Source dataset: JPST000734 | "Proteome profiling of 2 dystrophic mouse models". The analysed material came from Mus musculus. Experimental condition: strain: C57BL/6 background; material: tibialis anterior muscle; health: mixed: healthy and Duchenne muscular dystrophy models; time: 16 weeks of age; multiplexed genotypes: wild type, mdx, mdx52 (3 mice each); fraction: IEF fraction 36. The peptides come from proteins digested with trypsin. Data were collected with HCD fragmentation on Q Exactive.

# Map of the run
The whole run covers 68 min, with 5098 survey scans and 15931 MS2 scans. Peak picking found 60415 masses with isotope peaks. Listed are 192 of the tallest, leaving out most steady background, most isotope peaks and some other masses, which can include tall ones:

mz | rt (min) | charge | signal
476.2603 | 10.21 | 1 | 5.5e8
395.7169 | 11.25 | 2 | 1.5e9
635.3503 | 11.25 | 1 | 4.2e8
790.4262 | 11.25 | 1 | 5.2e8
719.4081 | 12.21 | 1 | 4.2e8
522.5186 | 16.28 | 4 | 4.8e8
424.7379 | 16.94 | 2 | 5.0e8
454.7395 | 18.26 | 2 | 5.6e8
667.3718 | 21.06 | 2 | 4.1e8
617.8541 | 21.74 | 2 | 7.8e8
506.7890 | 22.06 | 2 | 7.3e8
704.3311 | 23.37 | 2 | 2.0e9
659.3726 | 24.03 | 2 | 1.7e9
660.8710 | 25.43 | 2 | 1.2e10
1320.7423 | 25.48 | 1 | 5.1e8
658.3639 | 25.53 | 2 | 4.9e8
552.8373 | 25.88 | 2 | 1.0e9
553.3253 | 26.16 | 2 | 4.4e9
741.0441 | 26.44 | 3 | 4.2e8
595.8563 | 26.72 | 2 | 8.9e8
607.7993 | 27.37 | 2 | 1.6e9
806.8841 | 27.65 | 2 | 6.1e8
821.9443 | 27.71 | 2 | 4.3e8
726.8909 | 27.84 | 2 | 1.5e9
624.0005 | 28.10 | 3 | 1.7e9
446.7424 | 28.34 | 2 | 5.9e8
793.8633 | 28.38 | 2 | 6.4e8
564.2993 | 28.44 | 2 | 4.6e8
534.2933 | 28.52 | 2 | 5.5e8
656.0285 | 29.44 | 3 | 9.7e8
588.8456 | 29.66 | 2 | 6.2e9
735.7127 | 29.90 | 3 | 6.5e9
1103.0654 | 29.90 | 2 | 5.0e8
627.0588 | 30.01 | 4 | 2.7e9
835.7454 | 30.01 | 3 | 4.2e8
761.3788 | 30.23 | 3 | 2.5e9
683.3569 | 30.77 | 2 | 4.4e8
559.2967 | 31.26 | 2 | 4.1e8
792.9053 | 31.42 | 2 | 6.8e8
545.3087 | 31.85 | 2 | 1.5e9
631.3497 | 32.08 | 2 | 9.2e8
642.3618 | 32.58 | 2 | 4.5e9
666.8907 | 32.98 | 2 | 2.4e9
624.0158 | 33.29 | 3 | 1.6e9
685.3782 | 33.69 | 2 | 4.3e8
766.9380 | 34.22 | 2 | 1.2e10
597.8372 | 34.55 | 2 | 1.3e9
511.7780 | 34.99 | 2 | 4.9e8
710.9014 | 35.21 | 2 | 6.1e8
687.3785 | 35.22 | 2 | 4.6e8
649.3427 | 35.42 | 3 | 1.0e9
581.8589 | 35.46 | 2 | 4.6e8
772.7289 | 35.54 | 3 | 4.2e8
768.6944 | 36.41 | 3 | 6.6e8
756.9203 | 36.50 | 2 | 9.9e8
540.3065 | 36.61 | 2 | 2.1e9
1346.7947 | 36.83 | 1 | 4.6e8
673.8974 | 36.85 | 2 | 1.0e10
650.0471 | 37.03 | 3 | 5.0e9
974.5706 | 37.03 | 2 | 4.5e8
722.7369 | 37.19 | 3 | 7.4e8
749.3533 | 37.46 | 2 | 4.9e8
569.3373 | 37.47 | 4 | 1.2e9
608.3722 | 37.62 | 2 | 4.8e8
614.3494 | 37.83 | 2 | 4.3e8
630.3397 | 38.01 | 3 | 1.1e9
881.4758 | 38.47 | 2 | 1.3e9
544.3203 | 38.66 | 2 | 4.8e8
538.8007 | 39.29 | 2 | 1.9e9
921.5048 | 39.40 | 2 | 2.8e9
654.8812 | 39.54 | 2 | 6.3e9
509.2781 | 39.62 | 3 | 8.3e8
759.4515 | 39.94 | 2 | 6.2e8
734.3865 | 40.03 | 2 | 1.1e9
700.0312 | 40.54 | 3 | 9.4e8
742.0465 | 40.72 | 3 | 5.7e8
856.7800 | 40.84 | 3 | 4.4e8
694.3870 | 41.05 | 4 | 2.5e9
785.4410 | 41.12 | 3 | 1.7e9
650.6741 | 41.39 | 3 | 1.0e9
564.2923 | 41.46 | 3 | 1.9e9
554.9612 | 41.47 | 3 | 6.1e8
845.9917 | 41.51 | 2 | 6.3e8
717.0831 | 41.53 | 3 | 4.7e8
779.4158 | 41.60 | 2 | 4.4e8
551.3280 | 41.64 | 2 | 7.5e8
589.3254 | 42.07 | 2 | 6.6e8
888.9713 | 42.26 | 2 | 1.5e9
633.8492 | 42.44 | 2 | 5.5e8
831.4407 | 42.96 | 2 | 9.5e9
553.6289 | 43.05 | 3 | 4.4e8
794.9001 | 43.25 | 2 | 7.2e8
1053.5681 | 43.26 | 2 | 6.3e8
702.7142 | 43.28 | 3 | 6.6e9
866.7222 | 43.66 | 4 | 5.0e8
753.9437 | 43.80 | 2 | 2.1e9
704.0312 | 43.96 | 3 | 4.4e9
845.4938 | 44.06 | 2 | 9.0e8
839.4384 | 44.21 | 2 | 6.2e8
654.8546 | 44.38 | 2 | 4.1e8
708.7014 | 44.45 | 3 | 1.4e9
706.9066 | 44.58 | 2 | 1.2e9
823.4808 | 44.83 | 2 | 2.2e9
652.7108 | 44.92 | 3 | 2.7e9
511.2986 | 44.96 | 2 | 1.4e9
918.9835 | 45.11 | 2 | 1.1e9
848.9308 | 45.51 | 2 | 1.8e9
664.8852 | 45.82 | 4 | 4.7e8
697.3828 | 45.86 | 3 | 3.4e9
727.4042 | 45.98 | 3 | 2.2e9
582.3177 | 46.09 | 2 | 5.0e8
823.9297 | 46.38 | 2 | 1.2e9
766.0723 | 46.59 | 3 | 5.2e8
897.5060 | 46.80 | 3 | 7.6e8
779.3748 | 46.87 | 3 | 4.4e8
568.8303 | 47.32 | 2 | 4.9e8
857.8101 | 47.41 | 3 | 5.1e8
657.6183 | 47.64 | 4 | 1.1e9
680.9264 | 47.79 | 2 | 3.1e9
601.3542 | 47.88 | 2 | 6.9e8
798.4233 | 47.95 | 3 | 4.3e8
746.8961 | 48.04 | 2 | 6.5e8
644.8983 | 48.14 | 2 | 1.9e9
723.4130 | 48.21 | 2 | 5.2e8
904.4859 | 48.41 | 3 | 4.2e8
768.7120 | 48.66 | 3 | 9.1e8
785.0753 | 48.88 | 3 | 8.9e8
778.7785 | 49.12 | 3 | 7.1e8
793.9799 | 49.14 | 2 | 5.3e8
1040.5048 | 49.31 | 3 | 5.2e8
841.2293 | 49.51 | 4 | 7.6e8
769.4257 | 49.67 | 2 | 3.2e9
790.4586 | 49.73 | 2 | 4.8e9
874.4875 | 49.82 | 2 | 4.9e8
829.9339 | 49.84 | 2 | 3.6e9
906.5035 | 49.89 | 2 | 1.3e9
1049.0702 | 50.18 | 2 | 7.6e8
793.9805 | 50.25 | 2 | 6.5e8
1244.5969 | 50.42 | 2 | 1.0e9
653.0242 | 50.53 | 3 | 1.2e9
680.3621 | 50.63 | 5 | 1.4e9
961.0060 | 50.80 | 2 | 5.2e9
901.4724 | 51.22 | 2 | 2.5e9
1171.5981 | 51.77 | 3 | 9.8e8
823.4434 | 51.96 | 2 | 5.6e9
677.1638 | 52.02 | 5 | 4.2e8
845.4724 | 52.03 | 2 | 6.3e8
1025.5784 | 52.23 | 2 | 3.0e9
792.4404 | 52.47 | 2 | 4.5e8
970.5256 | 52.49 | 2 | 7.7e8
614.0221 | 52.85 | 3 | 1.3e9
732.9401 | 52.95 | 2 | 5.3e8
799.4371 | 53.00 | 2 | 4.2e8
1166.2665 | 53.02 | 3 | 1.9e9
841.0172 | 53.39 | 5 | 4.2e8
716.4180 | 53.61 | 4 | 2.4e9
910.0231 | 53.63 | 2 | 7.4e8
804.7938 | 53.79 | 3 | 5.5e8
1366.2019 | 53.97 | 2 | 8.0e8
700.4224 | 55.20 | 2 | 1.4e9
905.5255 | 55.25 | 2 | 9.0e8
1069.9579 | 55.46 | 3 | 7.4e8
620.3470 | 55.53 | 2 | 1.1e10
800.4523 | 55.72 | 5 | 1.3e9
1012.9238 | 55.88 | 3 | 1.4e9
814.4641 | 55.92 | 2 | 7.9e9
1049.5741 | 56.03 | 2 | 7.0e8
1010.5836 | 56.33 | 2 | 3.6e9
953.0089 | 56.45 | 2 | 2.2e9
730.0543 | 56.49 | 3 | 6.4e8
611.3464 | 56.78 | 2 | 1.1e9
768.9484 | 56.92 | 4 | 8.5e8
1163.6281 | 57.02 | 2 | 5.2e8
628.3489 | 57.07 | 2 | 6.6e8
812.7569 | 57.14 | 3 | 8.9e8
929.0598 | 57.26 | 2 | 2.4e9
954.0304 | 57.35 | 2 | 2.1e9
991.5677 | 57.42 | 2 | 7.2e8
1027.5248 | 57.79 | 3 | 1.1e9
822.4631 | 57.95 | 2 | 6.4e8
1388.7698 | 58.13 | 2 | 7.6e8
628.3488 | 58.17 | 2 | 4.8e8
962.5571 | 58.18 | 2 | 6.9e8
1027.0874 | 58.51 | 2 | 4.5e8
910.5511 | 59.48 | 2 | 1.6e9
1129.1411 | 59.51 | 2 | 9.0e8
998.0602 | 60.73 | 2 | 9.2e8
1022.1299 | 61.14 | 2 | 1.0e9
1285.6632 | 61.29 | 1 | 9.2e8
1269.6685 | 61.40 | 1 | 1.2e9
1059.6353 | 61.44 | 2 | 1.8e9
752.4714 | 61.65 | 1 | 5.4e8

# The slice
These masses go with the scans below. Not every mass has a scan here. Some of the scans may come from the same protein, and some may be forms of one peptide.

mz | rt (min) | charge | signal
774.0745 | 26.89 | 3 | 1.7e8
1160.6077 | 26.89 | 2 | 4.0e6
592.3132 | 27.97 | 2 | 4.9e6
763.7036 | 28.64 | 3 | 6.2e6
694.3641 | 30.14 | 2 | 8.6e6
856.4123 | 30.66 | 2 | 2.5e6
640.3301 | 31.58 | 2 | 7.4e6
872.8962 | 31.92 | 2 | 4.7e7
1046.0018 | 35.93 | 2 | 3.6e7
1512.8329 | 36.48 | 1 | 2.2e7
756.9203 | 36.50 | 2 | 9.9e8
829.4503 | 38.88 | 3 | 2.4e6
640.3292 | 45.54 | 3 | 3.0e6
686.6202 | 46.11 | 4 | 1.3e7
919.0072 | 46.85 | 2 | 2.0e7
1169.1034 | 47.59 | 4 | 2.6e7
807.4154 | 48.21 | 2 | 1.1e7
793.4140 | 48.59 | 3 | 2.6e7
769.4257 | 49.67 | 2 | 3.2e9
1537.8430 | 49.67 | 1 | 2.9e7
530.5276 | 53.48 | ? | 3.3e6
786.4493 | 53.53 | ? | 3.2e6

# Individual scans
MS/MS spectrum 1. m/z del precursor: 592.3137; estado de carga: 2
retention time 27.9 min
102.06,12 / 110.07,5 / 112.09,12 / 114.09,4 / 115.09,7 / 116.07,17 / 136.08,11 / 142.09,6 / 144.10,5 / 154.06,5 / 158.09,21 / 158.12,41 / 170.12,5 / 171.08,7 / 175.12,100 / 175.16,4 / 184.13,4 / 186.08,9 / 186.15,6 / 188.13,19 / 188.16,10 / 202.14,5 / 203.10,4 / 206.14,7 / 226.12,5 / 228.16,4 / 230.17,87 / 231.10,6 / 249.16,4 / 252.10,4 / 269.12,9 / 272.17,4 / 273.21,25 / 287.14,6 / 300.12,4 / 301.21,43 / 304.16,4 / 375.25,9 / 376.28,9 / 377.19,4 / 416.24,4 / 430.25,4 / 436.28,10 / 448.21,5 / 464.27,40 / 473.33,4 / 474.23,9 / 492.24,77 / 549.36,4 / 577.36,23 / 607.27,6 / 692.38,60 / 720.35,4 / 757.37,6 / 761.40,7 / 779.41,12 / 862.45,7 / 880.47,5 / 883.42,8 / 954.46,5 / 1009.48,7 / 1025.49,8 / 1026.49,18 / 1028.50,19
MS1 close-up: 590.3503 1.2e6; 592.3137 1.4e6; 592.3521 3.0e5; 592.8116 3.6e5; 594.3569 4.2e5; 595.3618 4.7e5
Peptide call: [+229.1629]-AYLDSTER (99%)
Peaks accounted for: 102.06 = E immonium, 112.09 = R-NH3 immonium, 136.08 = Y immonium, 158.09 = y1-NH3+, 175.12 = y1+, 203.10 = int TE-CO, 230.17 = tag ion, 231.10 = int TE, 273.21 = a1+, 287.14 = y2-NH3+, 301.21 = b1+, 304.16 = y2+, 436.28 = a2+, 464.27 = b2+, 474.23 = y4-H2O+, 492.24 = y4+, 549.36 = a3+, 577.36 = b3+, 607.27 = y5+, 692.38 = b4+, 720.35 = y6+, 761.40 = b5-H2O+, 779.41 = b5+, 862.45 = b6-H2O+, 880.47 = b6+, 883.42 = y7+

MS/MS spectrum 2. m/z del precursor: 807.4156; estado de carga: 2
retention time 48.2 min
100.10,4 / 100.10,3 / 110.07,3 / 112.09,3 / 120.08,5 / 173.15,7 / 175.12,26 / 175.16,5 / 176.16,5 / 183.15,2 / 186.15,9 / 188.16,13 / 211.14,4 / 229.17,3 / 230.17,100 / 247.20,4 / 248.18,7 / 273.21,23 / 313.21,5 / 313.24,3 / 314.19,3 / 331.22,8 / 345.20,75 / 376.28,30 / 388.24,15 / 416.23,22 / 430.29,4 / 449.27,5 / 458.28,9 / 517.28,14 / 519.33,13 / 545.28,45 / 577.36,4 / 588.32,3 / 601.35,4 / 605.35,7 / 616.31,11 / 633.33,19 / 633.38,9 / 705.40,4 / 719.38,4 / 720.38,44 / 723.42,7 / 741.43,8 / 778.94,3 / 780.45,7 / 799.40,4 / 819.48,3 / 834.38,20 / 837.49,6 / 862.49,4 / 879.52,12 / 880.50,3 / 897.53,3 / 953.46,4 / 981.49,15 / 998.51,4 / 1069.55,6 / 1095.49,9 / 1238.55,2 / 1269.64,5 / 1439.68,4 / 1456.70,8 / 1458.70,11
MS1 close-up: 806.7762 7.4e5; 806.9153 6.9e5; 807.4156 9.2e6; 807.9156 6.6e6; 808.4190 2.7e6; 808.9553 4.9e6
Peptide call: [+229.1629]-DAEAW[+31.9898]FQEK[+229.1629] (90%)
Peaks accounted for: 120.08 = F immonium, 230.17 = tag ion, 345.20 = b1+, 376.28 = y1+, 388.24 = a2+, 416.23 = b2+, 517.28 = a3+, 545.28 = b3+, 588.32 = a4+, 616.31 = b4+, 633.38 = y3+, 780.45 = y4+, 834.38 = b5+, 981.49 = y5-NH3+, 998.51 = y5+, 1069.55 = y6+, 1238.55 = b8+, 1269.64 = y8+

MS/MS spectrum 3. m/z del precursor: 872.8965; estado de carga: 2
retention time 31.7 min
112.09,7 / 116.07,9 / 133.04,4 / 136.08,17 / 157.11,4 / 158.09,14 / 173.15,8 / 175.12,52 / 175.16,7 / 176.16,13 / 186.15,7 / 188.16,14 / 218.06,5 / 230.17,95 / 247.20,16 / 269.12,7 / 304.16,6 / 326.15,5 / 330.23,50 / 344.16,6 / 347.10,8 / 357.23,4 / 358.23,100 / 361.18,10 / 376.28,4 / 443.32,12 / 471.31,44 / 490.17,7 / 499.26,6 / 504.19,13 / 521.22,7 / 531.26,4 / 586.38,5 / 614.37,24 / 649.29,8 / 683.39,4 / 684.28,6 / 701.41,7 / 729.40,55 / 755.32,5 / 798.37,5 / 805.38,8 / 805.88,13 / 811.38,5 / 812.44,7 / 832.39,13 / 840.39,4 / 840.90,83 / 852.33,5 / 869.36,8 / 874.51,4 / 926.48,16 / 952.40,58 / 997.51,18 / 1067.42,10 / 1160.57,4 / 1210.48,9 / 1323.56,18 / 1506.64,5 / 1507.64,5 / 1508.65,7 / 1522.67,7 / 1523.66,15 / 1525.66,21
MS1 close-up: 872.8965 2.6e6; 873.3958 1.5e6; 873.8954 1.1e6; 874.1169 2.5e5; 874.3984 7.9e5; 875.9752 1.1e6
Peptide call: [+229.1629]-QLE[+14.0157]DM[+15.9949]NAYC[+57.0215]GER (90%)
Peaks accounted for: 112.09 = R-NH3 immonium, 133.04 = C(cam) immonium, 136.08 = Y immonium, 157.11 = y1-H2O+, 158.09 = y1-NH3+, 175.12 = y1+, 218.06 = int C[+57.0215]G, 230.17 = tag ion, 304.16 = y2+, 330.23 = a1+, 344.16 = y3-NH3+, 347.10 = int C[+57.0215]GE, 358.23 = b1+, 361.18 = y3+, 443.32 = a2+, 471.31 = b2+, 504.19 = y4-NH3+, 521.22 = y4+, 586.38 = a3+, 614.37 = b3+, 684.28 = y5+, 701.41 = a4+, 729.40 = b4+, 755.32 = y6+, 812.44 = b5-CH4SO+, 840.90 = parent-CH4SO++, 852.33 = y7-NH3+, 869.36 = y7+, 926.48 = b6-CH4SO+, 952.40 = y8-CH4SO+, 997.51 = b7-CH4SO+, 1067.42 = y9-CH4SO+, 1210.48 = y10-CH4SO+, 1323.56 = y11-CH4SO+

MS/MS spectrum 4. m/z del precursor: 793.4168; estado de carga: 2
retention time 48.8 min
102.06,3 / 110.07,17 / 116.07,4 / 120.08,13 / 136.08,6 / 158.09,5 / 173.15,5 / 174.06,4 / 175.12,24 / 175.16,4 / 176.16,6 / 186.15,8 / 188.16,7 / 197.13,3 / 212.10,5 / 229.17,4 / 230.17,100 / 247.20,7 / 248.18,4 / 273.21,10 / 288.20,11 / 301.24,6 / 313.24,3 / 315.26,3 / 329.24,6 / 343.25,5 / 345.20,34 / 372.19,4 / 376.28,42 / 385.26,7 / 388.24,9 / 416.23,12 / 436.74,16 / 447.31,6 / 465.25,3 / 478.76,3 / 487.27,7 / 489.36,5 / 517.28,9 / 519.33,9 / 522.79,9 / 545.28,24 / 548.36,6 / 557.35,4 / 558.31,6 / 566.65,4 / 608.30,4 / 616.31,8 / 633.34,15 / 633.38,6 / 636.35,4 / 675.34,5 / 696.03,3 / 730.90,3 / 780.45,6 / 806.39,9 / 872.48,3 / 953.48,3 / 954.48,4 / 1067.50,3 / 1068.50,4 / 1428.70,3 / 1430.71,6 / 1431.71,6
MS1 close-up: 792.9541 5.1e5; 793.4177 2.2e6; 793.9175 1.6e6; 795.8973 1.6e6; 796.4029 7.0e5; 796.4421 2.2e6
Relative to scan 2, the neutral mass is about 28.00 Da lighter. Shared peaks include scan 2's b1+, b2+, b3+, b4+, y1+, y3+ and y4+. Shifted by that mass: that scan's b5+ to 806.39.
Peptide call: [+229.1629]-DAEAW[+3.9949]FQEK[+229.1629] (90%)
Peaks accounted for: 102.06 = E immonium, 120.08 = F immonium, 230.17 = tag ion, 345.20 = b1+, 376.28 = y1+, 388.24 = a2+, 416.23 = b2+, 517.28 = a3+, 545.28 = b3+, 616.31 = b4+, 633.38 = y3+, 780.45 = y4+, 806.39 = b5+

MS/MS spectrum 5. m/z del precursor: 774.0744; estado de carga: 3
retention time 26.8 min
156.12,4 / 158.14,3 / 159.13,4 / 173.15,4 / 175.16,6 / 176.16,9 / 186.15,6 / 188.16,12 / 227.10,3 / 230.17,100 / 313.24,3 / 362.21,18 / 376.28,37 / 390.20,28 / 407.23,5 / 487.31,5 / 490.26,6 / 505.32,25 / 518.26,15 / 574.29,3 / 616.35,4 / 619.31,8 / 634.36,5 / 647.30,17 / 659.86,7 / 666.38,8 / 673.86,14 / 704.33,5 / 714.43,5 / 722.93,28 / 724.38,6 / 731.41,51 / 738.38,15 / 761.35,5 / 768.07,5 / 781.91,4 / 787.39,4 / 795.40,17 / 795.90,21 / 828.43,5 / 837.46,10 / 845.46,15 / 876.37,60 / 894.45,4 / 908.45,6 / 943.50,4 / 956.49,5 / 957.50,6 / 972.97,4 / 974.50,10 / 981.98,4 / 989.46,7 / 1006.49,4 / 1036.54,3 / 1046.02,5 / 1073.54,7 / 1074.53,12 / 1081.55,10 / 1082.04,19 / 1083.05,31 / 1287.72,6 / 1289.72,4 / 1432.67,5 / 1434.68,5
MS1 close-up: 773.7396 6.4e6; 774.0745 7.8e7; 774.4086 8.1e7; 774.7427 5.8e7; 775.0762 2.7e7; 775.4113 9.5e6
Peptide call: [+229.1629]-C[+57.0215]QEGGDIK[+229.1629]ENPEEK[+229.1629] (99%)
Peaks accounted for: 227.10 = int PE, 230.17 = tag ion, 362.21 = a1+, 376.28 = y1+, 390.20 = b1+, 487.31 = y2-H2O+, 490.26 = a2+, 505.32 = y2+, 518.26 = b2+, 616.35 = y3-H2O+, 619.31 = a3+, 634.36 = y3+, 647.30 = b3+, 666.38 = y7++, 673.86 = b8++, 704.33 = b4+, 714.43 = int IK[+229.1629]EN, 722.93 = y8++, 731.41 = y4+, 738.38 = b9++, 761.35 = b5+, 768.07 = parent-H2O+++, 795.40 = b10++, 795.90 = b10++ M+1, 828.43 = y5-NH3+, 837.46 = y11++, 845.46 = y5+, 876.37 = b6+, 908.45 = b12++, 956.49 = y6-H2O+, 957.50 = y13-NH3++, 972.97 = b13++, 974.50 = y6+, 989.46 = b7+

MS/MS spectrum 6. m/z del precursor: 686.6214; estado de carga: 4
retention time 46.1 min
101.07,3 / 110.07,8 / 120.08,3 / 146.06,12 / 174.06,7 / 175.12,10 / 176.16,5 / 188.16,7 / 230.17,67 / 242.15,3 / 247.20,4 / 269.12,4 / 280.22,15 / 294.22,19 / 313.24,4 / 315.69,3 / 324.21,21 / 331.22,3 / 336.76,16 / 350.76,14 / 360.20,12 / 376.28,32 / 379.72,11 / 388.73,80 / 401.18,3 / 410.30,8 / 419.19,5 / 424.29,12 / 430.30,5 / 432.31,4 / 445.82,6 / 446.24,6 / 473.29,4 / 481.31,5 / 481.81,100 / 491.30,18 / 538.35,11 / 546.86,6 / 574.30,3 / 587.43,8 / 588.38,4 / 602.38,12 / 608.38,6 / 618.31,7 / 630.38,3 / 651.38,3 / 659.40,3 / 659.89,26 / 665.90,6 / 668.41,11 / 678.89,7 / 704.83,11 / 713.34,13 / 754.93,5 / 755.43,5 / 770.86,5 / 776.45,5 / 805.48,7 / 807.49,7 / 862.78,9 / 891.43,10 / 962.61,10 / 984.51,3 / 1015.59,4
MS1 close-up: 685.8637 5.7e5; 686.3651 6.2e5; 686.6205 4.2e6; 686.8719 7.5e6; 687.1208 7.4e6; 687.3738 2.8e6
Peptide call: [+229.1629]-K[+229.1629]IFDLQDW[+3.9949]SQEDERDK[+229.1629] (90%)
Peaks accounted for: 101.07 = Q immonium, 120.08 = F immonium, 230.17 = tag ion, 242.15 = int LQ, 294.22 = b1++, 315.69 = y3-NH3++, 324.21 = y3++, 350.76 = b2++, 376.28 = y1+, 379.72 = y4-H2O++, 388.73 = y4++, 401.18 = int DER, 424.29 = b3++, 446.24 = y5++, 473.29 = y2-H2O+, 481.81 = b4++, 491.30 = y2+, 538.35 = b5++, 587.43 = b1+, 602.38 = b6++, 618.31 = y8++, 630.38 = y3-NH3+, 651.38 = b7-NH3++, 659.89 = b7++, 704.83 = y9-NH3++, 713.34 = y9++, 754.93 = b8++, 755.43 = b8++ M+1, 770.86 = y10++, 776.45 = y4+, 891.43 = y12++, 962.61 = b4+, 984.51 = b12++

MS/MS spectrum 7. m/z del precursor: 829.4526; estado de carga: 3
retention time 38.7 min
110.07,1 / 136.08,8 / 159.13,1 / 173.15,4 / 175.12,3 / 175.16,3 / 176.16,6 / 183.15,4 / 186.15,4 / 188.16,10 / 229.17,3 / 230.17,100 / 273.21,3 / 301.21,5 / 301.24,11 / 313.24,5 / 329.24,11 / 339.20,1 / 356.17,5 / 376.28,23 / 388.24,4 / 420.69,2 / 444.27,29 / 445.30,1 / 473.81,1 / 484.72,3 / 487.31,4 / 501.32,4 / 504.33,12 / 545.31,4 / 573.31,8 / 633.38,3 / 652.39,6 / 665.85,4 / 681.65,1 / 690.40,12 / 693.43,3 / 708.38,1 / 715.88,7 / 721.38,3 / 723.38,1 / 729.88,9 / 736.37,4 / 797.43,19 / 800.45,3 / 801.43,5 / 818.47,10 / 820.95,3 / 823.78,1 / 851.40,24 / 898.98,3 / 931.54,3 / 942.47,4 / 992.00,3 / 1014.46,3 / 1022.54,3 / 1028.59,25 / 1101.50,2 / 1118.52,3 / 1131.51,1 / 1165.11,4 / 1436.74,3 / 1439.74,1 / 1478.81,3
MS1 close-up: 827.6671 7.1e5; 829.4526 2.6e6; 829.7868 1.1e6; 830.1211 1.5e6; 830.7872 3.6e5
Peptide call: [+229.1629]-VDEYDYSK[+229.1629]PIQGQ[+0.9840]QK[+229.1629] (98%)
Peaks accounted for: 136.08 = Y immonium, 230.17 = tag ion, 301.24 = a1+, 329.24 = b1+, 339.20 = int PIQ, 376.28 = y1+, 444.27 = b2+, 445.30 = int SK[+229.1629], 487.31 = y2-NH3+, 504.33 = y2+, 545.31 = a3+, 573.31 = b3+, 633.38 = y3+, 690.40 = y4+, 693.43 = y8++, 708.38 = a4+, 729.88 = b8++, 736.37 = b4+, 801.43 = y5-NH3+, 823.78 = parent-NH3+++, 851.40 = b5+, 898.98 = b11++, 931.54 = y6+, 992.00 = b13++, 1014.46 = b6+, 1028.59 = y7+, 1101.50 = b7+

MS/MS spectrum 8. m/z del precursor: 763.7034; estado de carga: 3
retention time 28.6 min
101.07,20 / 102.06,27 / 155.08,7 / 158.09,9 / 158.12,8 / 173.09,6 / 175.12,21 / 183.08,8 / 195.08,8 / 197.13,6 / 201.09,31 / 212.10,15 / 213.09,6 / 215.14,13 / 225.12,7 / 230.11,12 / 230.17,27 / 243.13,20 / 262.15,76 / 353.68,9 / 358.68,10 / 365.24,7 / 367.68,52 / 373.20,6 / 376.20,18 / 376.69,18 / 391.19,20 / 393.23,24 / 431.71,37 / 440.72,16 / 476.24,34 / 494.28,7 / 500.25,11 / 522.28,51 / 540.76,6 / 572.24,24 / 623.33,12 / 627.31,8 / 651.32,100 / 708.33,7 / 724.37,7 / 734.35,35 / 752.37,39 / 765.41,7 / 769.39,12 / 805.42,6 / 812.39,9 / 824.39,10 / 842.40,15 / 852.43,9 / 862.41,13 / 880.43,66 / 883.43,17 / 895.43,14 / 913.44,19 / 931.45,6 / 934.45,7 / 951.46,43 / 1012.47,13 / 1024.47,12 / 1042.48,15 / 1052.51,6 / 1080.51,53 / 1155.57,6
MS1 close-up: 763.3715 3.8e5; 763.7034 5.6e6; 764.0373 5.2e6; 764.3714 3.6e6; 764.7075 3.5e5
Peptide call: [+229.1629]-YEETQAELEC[+57.0215]SQK[+229.1629]ES (45%); alternatively [+229.1629]-YEETQAELESC[+57.0215]QK[+229.1629]ES (30%)
The peaks leave doubt about the order of one residue pair.
Peaks accounted for, assuming the first: 101.07 = Q immonium, 102.06 = E immonium, 230.17 = tag ion, 365.24 = a1+, 393.23 = b1+, 494.28 = a2+, 522.28 = b2+, 623.33 = a3+, 651.32 = b3+, 724.37 = a4+, 734.35 = b4-H2O+, 752.37 = b4+, 852.43 = a5+, 862.41 = b5-H2O+, 880.43 = b5+, 951.46 = b6+, 1052.51 = a7+, 1080.51 = b7+

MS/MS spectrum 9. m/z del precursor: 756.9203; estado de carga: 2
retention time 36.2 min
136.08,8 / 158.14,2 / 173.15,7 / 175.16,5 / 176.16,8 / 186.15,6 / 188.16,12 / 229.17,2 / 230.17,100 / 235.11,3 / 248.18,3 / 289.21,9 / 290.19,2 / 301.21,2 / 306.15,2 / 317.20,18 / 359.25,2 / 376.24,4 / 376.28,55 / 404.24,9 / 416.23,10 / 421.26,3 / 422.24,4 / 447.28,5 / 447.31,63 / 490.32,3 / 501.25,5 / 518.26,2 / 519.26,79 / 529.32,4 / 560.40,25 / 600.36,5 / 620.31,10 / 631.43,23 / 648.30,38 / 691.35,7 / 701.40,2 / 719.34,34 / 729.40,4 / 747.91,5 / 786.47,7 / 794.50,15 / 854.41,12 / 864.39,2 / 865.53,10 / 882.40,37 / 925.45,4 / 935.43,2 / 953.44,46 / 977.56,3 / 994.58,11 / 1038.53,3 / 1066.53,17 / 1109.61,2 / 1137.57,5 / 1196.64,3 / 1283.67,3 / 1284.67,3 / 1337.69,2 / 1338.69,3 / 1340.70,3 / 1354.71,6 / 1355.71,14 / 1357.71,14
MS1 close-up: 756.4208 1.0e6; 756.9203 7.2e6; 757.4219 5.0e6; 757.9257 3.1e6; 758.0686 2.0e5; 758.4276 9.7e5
Peptide call: [+229.1629]-SSDEAYAIAK[+229.1629] (99%)
Peaks accounted for: 136.08 = Y immonium, 230.17 = tag ion, 235.11 = int AY, 289.21 = a1+, 306.15 = int AYA, 317.20 = b1+, 359.25 = y1-NH3+, 376.24 = a2+, 376.28 = y1+, 404.24 = b2+, 447.31 = y2+, 501.25 = b3-H2O+, 519.26 = b3+, 560.40 = y3+, 620.31 = a4+, 631.43 = y4+, 648.30 = b4+, 691.35 = a5+, 719.34 = b5+, 747.91 = parent-H2O++, 794.50 = y5+, 854.41 = a6+, 864.39 = b6-H2O+, 865.53 = y6+, 882.40 = b6+, 925.45 = a7+, 935.43 = b7-H2O+, 953.44 = b7+, 994.58 = y7+, 1038.53 = a8+, 1066.53 = b8+, 1109.61 = y8+, 1137.57 = b9+, 1196.64 = y9+

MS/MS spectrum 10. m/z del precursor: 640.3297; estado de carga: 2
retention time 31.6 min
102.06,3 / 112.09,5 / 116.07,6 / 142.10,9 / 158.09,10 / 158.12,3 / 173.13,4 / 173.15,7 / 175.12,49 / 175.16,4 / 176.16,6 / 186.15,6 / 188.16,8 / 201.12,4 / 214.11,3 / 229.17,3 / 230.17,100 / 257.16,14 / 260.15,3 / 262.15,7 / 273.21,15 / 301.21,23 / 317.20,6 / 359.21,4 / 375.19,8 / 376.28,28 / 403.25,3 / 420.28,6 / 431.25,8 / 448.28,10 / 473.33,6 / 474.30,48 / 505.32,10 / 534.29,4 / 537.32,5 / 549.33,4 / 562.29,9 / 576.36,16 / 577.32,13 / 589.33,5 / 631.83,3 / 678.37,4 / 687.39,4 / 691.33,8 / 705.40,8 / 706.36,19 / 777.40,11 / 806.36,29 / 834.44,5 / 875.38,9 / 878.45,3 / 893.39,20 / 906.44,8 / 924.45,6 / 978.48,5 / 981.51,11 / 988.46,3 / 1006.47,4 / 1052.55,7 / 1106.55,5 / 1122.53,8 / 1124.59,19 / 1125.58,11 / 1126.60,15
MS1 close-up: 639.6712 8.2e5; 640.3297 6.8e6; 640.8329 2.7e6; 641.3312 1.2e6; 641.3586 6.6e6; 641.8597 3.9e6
Peptide call: [+229.1629]-SNMEDSIVR (99%)
Peaks accounted for: 102.06 = E immonium, 112.09 = R-NH3 immonium, 158.09 = y1-NH3+, 175.12 = y1+, 230.17 = tag ion, 257.16 = y2-NH3+, 317.20 = b1+, 403.25 = a2+, 431.25 = b2+, 474.30 = y4+, 534.29 = a3+, 562.29 = b3+, 589.33 = y5+, 691.33 = b4+, 806.36 = b5+, 875.38 = b6-H2O+, 893.39 = b6+, 978.48 = a7+, 988.46 = b7-H2O+, 1006.47 = b7+

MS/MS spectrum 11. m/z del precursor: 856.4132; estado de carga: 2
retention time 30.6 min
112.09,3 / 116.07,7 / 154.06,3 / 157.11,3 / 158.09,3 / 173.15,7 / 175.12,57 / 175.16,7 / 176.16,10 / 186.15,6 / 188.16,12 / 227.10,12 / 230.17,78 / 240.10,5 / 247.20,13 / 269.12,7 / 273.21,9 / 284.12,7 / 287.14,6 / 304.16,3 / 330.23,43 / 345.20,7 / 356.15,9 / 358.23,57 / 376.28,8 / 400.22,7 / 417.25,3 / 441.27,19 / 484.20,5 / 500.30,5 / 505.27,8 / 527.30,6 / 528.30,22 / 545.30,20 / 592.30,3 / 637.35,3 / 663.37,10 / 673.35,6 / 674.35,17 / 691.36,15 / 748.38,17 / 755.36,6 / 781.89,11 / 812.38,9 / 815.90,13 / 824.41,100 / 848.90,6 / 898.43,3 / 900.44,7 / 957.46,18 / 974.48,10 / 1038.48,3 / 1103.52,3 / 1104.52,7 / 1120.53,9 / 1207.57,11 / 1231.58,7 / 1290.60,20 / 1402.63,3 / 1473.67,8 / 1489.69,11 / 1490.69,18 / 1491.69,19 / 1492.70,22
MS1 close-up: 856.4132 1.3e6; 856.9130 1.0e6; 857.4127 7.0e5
Peptide call: [+229.1629]-QM[+15.9949]SYGPEEQLER (99%)
Peaks accounted for: 112.09 = R-NH3 immonium, 157.11 = y1-H2O+, 158.09 = y1-NH3+, 175.12 = y1+, 230.17 = tag ion, 284.12 = int GPE, 287.14 = y2-NH3+, 304.16 = y2+, 330.23 = a1+, 356.15 = int PEE, 358.23 = b1+, 400.22 = y3-NH3+, 417.25 = y3+, 441.27 = b2-CH4SO+, 484.20 = int PEEQ, 505.27 = b2+, 527.30 = y4-H2O+, 528.30 = b3-CH4SO+, 545.30 = y4+, 592.30 = b3+, 674.35 = y5+, 691.36 = b4-CH4SO+, 748.38 = b5-CH4SO+, 755.36 = b4+, 812.38 = b5+, 824.41 = parent-CH4SO++, 900.44 = y7+, 957.46 = y8+, 974.48 = b7-CH4SO+, 1038.48 = b7+, 1103.52 = b8-CH4SO+, 1120.53 = y9+, 1207.57 = y10+, 1231.58 = b9-CH4SO+, 1290.60 = y11-CH4SO+

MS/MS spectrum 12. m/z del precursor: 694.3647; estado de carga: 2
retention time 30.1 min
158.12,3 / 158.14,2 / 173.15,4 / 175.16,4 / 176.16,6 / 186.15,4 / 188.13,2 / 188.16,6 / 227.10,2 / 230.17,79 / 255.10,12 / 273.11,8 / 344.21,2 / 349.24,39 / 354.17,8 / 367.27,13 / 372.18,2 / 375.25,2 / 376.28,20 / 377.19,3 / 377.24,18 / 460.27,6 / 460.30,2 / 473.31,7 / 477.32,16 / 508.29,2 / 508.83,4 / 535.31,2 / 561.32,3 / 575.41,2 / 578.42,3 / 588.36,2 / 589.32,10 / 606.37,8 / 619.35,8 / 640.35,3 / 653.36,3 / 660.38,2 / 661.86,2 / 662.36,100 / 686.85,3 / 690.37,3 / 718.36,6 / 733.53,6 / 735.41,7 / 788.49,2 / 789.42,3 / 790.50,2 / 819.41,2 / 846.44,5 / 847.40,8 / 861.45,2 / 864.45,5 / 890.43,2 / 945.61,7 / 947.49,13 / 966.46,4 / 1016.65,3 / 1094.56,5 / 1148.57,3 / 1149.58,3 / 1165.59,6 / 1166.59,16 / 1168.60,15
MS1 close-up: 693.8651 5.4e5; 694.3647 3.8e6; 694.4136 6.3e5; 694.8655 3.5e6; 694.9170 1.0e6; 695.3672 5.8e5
Peptide call: [+229.1629]-FM[+15.9949]EEETK[+229.1629] (99%)
Peaks accounted for: 230.17 = tag ion, 349.24 = a1+, 376.28 = y1+, 377.24 = b1+, 460.27 = b2-CH4SO+, 460.30 = y2-NH3+, 477.32 = y2+, 588.36 = y3-H2O+, 589.32 = b3-CH4SO+, 606.37 = y3+, 662.36 = parent-CH4SO++, 718.36 = b4-CH4SO+, 735.41 = y4+, 846.44 = y5-H2O+, 847.40 = b5-CH4SO+, 864.45 = y5+, 947.49 = y6-CH4SO+

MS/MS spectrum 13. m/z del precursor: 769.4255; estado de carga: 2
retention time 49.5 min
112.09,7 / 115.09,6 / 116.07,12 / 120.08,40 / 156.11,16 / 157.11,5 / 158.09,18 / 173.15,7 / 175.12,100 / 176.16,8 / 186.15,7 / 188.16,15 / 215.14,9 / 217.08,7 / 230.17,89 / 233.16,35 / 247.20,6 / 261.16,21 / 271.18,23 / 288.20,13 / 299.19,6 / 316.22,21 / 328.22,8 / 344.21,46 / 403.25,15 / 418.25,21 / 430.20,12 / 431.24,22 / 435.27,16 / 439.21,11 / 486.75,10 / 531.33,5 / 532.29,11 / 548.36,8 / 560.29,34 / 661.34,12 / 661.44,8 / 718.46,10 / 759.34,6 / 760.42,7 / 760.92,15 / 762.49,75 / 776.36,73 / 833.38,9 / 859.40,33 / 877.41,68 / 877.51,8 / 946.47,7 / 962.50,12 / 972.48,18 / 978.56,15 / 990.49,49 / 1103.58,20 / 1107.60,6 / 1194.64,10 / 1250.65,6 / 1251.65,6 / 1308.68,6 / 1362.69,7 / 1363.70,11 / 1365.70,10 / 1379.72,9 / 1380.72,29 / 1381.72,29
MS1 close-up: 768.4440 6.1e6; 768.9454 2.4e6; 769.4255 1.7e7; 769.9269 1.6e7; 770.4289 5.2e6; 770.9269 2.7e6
Peptide call: [+229.1629]-NSETDTIIFIR (99%)
Peaks accounted for: 112.09 = R-NH3 immonium, 120.08 = F immonium, 157.11 = y1-H2O+, 158.09 = y1-NH3+, 175.12 = y1+, 215.14 = int TI, 217.08 = int SE, 230.17 = tag ion, 233.16 = int IF-CO, 261.16 = int IF, 271.18 = y2-NH3+, 288.20 = y2+, 316.22 = a1+, 328.22 = int TII, 344.21 = b1+, 403.25 = a2+, 418.25 = y3-NH3+, 431.24 = b2+, 435.27 = y3+, 531.33 = y4-NH3+, 532.29 = a3+, 548.36 = y4+, 560.29 = b3+, 661.34 = b4+, 661.44 = y5+, 759.34 = b5-NH3+, 760.42 = parent-H2O++, 760.92 = parent-NH3++, 762.49 = y6+, 776.36 = b5+, 859.40 = b6-H2O+, 877.41 = b6+, 877.51 = y7+, 962.50 = a7+, 972.48 = b7-H2O+, 978.56 = y8+, 990.49 = b7+, 1103.58 = b8+, 1107.60 = y9+, 1194.64 = y10+, 1250.65 = b9+, 1251.65 = b9+ M+1

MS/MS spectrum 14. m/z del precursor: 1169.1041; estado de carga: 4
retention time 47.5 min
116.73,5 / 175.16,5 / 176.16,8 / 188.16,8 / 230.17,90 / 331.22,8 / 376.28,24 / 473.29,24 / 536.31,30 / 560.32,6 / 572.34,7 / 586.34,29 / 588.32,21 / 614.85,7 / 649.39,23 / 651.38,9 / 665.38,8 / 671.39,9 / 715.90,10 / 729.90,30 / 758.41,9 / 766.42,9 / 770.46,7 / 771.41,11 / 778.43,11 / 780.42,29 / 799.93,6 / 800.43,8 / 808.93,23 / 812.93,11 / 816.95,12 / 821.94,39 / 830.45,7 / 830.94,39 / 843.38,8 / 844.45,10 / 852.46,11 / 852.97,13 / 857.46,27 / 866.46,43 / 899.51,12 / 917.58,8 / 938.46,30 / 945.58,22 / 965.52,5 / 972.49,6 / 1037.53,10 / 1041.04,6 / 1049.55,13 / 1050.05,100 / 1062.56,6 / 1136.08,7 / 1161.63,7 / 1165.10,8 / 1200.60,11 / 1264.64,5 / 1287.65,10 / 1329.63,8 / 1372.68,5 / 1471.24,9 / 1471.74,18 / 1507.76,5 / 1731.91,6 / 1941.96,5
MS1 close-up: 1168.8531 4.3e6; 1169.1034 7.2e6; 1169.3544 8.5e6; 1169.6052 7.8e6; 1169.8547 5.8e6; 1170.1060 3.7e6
Peptide call: [+229.1629]-TQEK[+229.1629]PEGTETTAPTTNGSLGDPSK[+229.1629]EVEYVC[+57.0215]ELC[+57.0215]K[+229.1629] at M+1 (95%); alternatively [+229.1629]-TQEK[+229.1629]PEGTETTAPTTN[+0.9840]GSLGDPSK[+229.1629]EVEYVC[+57.0215]ELC[+57.0215]K[+229.1629] (5%)
Deamidation and a 13C precursor both add about 1 Da.
Peaks accounted for, assuming the first: 230.17 = tag ion, 331.22 = b1+, 376.28 = y1+, 473.29 = b4++, 536.31 = y2+, 560.32 = a3+, 586.34 = b6++, 588.32 = b3+, 614.85 = b7++, 649.39 = y3+, 665.38 = b8++, 671.39 = int PSK[+229.1629]E, 729.90 = b9++, 770.46 = int PSK[+229.1629]EV, 771.41 = b10-H2O++, 778.43 = y4+, 780.42 = b10++, 821.94 = b11-H2O++, 830.94 = b11++, 857.46 = b12-H2O++, 866.46 = b12++, 899.51 = int PSK[+229.1629]EVE, 917.58 = a4+, 938.46 = y5+, 945.58 = b4+, 965.52 = b14++, 1037.53 = y6+, 1041.04 = y13-H2O++, 1050.05 = y13++, 1136.08 = y15++, 1200.60 = y7+, 1264.64 = y18++, 1287.65 = b21++, 1329.63 = y8+, 1471.24 = y22++, 1471.74 = y22++ M+1, 1731.91 = b12+

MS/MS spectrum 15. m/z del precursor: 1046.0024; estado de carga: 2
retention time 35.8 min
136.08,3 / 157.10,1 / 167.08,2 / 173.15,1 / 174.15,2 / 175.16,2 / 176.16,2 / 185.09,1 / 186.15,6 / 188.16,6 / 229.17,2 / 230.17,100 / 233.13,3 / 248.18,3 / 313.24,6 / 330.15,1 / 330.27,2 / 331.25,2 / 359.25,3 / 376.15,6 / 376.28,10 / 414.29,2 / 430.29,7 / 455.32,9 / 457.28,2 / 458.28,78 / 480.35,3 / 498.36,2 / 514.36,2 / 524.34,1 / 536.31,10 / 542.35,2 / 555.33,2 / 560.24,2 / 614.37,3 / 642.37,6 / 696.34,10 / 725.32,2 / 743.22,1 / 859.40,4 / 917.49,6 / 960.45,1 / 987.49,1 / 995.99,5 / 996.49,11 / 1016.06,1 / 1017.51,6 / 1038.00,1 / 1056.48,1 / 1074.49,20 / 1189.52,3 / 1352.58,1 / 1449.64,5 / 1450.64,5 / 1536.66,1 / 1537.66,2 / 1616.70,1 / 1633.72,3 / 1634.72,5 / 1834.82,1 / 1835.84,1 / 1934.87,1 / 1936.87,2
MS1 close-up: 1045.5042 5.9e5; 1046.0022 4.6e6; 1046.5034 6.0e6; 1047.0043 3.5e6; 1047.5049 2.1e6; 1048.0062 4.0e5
Peptide call: [+229.1629]-K[+100.0160]PSPYDGGTYC[+57.0215]C[+57.0215]K[+229.1629] (90%)
Peaks accounted for: 136.08 = Y immonium, 157.10 = int PS-CO, 167.08 = int PS-H2O, 185.09 = int PS, 230.17 = tag ion, 359.25 = y1-NH3+, 376.15 = int PYD, 376.28 = y1+, 430.29 = a1+, 458.28 = b1+, 536.31 = y2+, 555.33 = b2+, 560.24 = int PSPYD, 614.37 = a3+, 642.37 = b3+, 696.34 = y3+, 725.32 = y10++, 859.40 = y4+, 960.45 = y5+, 1017.51 = b6+, 1056.48 = y7-H2O+, 1074.49 = y7+, 1189.52 = y8+, 1352.58 = y9+, 1449.64 = y10+, 1450.64 = y10+ M+1, 1536.66 = y11+, 1537.66 = y11+ M+1, 1616.70 = y12-NH3+, 1633.72 = y12+, 1634.72 = y12+ M+1

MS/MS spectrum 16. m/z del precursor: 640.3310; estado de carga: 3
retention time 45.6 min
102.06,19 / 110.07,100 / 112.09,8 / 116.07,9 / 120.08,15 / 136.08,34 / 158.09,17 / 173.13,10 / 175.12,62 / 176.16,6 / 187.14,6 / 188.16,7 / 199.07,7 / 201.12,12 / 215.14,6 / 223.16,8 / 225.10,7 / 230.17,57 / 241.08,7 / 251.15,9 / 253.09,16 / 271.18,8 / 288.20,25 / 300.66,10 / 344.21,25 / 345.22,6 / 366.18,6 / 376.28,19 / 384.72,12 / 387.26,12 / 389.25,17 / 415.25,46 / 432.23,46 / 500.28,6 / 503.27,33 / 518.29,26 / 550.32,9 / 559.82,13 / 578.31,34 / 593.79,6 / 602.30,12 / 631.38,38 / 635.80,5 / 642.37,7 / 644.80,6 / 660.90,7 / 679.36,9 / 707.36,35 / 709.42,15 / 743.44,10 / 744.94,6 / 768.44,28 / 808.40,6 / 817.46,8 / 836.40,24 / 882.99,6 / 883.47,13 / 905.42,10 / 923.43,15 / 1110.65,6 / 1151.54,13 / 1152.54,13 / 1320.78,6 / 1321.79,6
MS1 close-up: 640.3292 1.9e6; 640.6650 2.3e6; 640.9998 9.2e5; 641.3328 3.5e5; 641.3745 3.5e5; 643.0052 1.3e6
Peptide call: [+229.1629]-NAYEESLDHLETLR (99%)
Peaks accounted for: 102.06 = E immonium, 110.07 = H immonium, 112.09 = R-NH3 immonium, 136.08 = Y immonium, 158.09 = y1-NH3+, 173.13 = int SL-CO, 175.12 = y1+, 187.14 = int TL-CO, 201.12 = int SL, 215.14 = int TL, 223.16 = int HL-CO, 225.10 = int DH-CO, 230.17 = tag ion, 251.15 = int HL, 253.09 = int DH, 271.18 = y2-NH3+, 288.20 = y2+, 344.21 = b1+, 366.18 = int LDH, 384.72 = y6++, 387.26 = a2+, 389.25 = y3+, 415.25 = b2+, 500.28 = y4-H2O+, 518.29 = y4+, 550.32 = a3+, 578.31 = b3+, 631.38 = y5+, 635.80 = b9-H2O++, 644.80 = b9++, 679.36 = a4+, 707.36 = b4+, 768.44 = y6+, 808.40 = a5+, 836.40 = b5+, 883.47 = y7+, 905.42 = b6-H2O+, 923.43 = b6+, 1151.54 = b8+, 1152.54 = b8+ M+1

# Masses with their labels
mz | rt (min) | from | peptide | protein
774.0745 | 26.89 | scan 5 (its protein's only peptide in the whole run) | [+229.1629]-C[+57.0215]QEGGDIK[+229.1629]ENPEEK[+229.1629] | Jph1 (rests on one peptide)
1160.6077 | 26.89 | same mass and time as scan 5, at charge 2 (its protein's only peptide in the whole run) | [+229.1629]-C[+57.0215]QEGGDIK[+229.1629]ENPEEK[+229.1629] | Jph1 (rests on one peptide)
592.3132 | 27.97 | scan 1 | [+229.1629]-AYLDSTER | Cul5
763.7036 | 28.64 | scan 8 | [+229.1629]-YEETQAELEC[+57.0215]SQK[+229.1629]ES (only a guess) | -
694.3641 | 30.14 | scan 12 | [+229.1629]-FM[+15.9949]EEETK[+229.1629] | Filip1
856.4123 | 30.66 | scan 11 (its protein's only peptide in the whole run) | [+229.1629]-QM[+15.9949]SYGPEEQLER | Pnpla7 (rests on one peptide)
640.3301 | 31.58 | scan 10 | [+229.1629]-SNMEDSIVR | Cul5
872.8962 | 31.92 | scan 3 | [+229.1629]-QLE[+14.0157]DM[+15.9949]NAYC[+57.0215]GER | Mybpc1
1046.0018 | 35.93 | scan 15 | [+229.1629]-K[+100.0160]PSPYDGGTYC[+57.0215]C[+57.0215]K[+229.1629] | Mybpc1
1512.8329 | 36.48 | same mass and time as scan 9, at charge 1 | [+229.1629]-SSDEAYAIAK[+229.1629] | Sucla2
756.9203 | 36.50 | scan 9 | [+229.1629]-SSDEAYAIAK[+229.1629] | Sucla2
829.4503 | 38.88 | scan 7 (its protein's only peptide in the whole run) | [+229.1629]-VDEYDYSK[+229.1629]PIQGQ[+0.9840]QK[+229.1629] | Sdha (rests on one peptide)
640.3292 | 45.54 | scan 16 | [+229.1629]-NAYEESLDHLETLR | Myh8
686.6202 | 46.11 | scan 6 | [+229.1629]-K[+229.1629]IFDLQDW[+3.9949]SQEDERDK[+229.1629] | Sucla2
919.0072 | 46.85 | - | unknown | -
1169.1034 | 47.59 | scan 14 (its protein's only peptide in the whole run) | [+229.1629]-TQEK[+229.1629]PEGTETTAPTTNGSLGDPSK[+229.1629]EVEYVC[+57.0215]ELC[+57.0215]K[+229.1629] at M+1 | Lmcd1 (rests on one peptide)
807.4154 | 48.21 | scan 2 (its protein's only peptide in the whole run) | [+229.1629]-DAEAW[+31.9898]FQEK[+229.1629] | Krt25 (or a close relative), a contaminant (rests on one peptide)
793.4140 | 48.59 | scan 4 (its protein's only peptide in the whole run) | [+229.1629]-DAEAW[+3.9949]FQEK[+229.1629] | Krt25 (or a close relative), a contaminant (rests on one peptide)
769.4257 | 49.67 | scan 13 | [+229.1629]-NSETDTIIFIR | Mybpc1
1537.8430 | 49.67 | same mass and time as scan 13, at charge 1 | [+229.1629]-NSETDTIIFIR | Mybpc1
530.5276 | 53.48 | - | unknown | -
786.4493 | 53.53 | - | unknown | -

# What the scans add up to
- Scans 1 and 10: 2 peptides of Cullin-5 (Cul5, Q9D5V5). These scans cover residues 128-136 and 205-212 of its 780 residues.
- Scans 3, 13 and 15: 3 peptides of Myosin-binding protein C, slow-type (Mybpc1, Q6P6L5). These scans cover residues 348-359, 872-882 and 1091-1103 of its 1124 residues.
- Scans 6 and 9: 2 peptides of Succinate--CoA ligase [ADP-forming] subunit beta, mitochondrial (Sucla2, Q9Z2I9). These scans cover residues 79-88 and 287-302 of its 463 residues.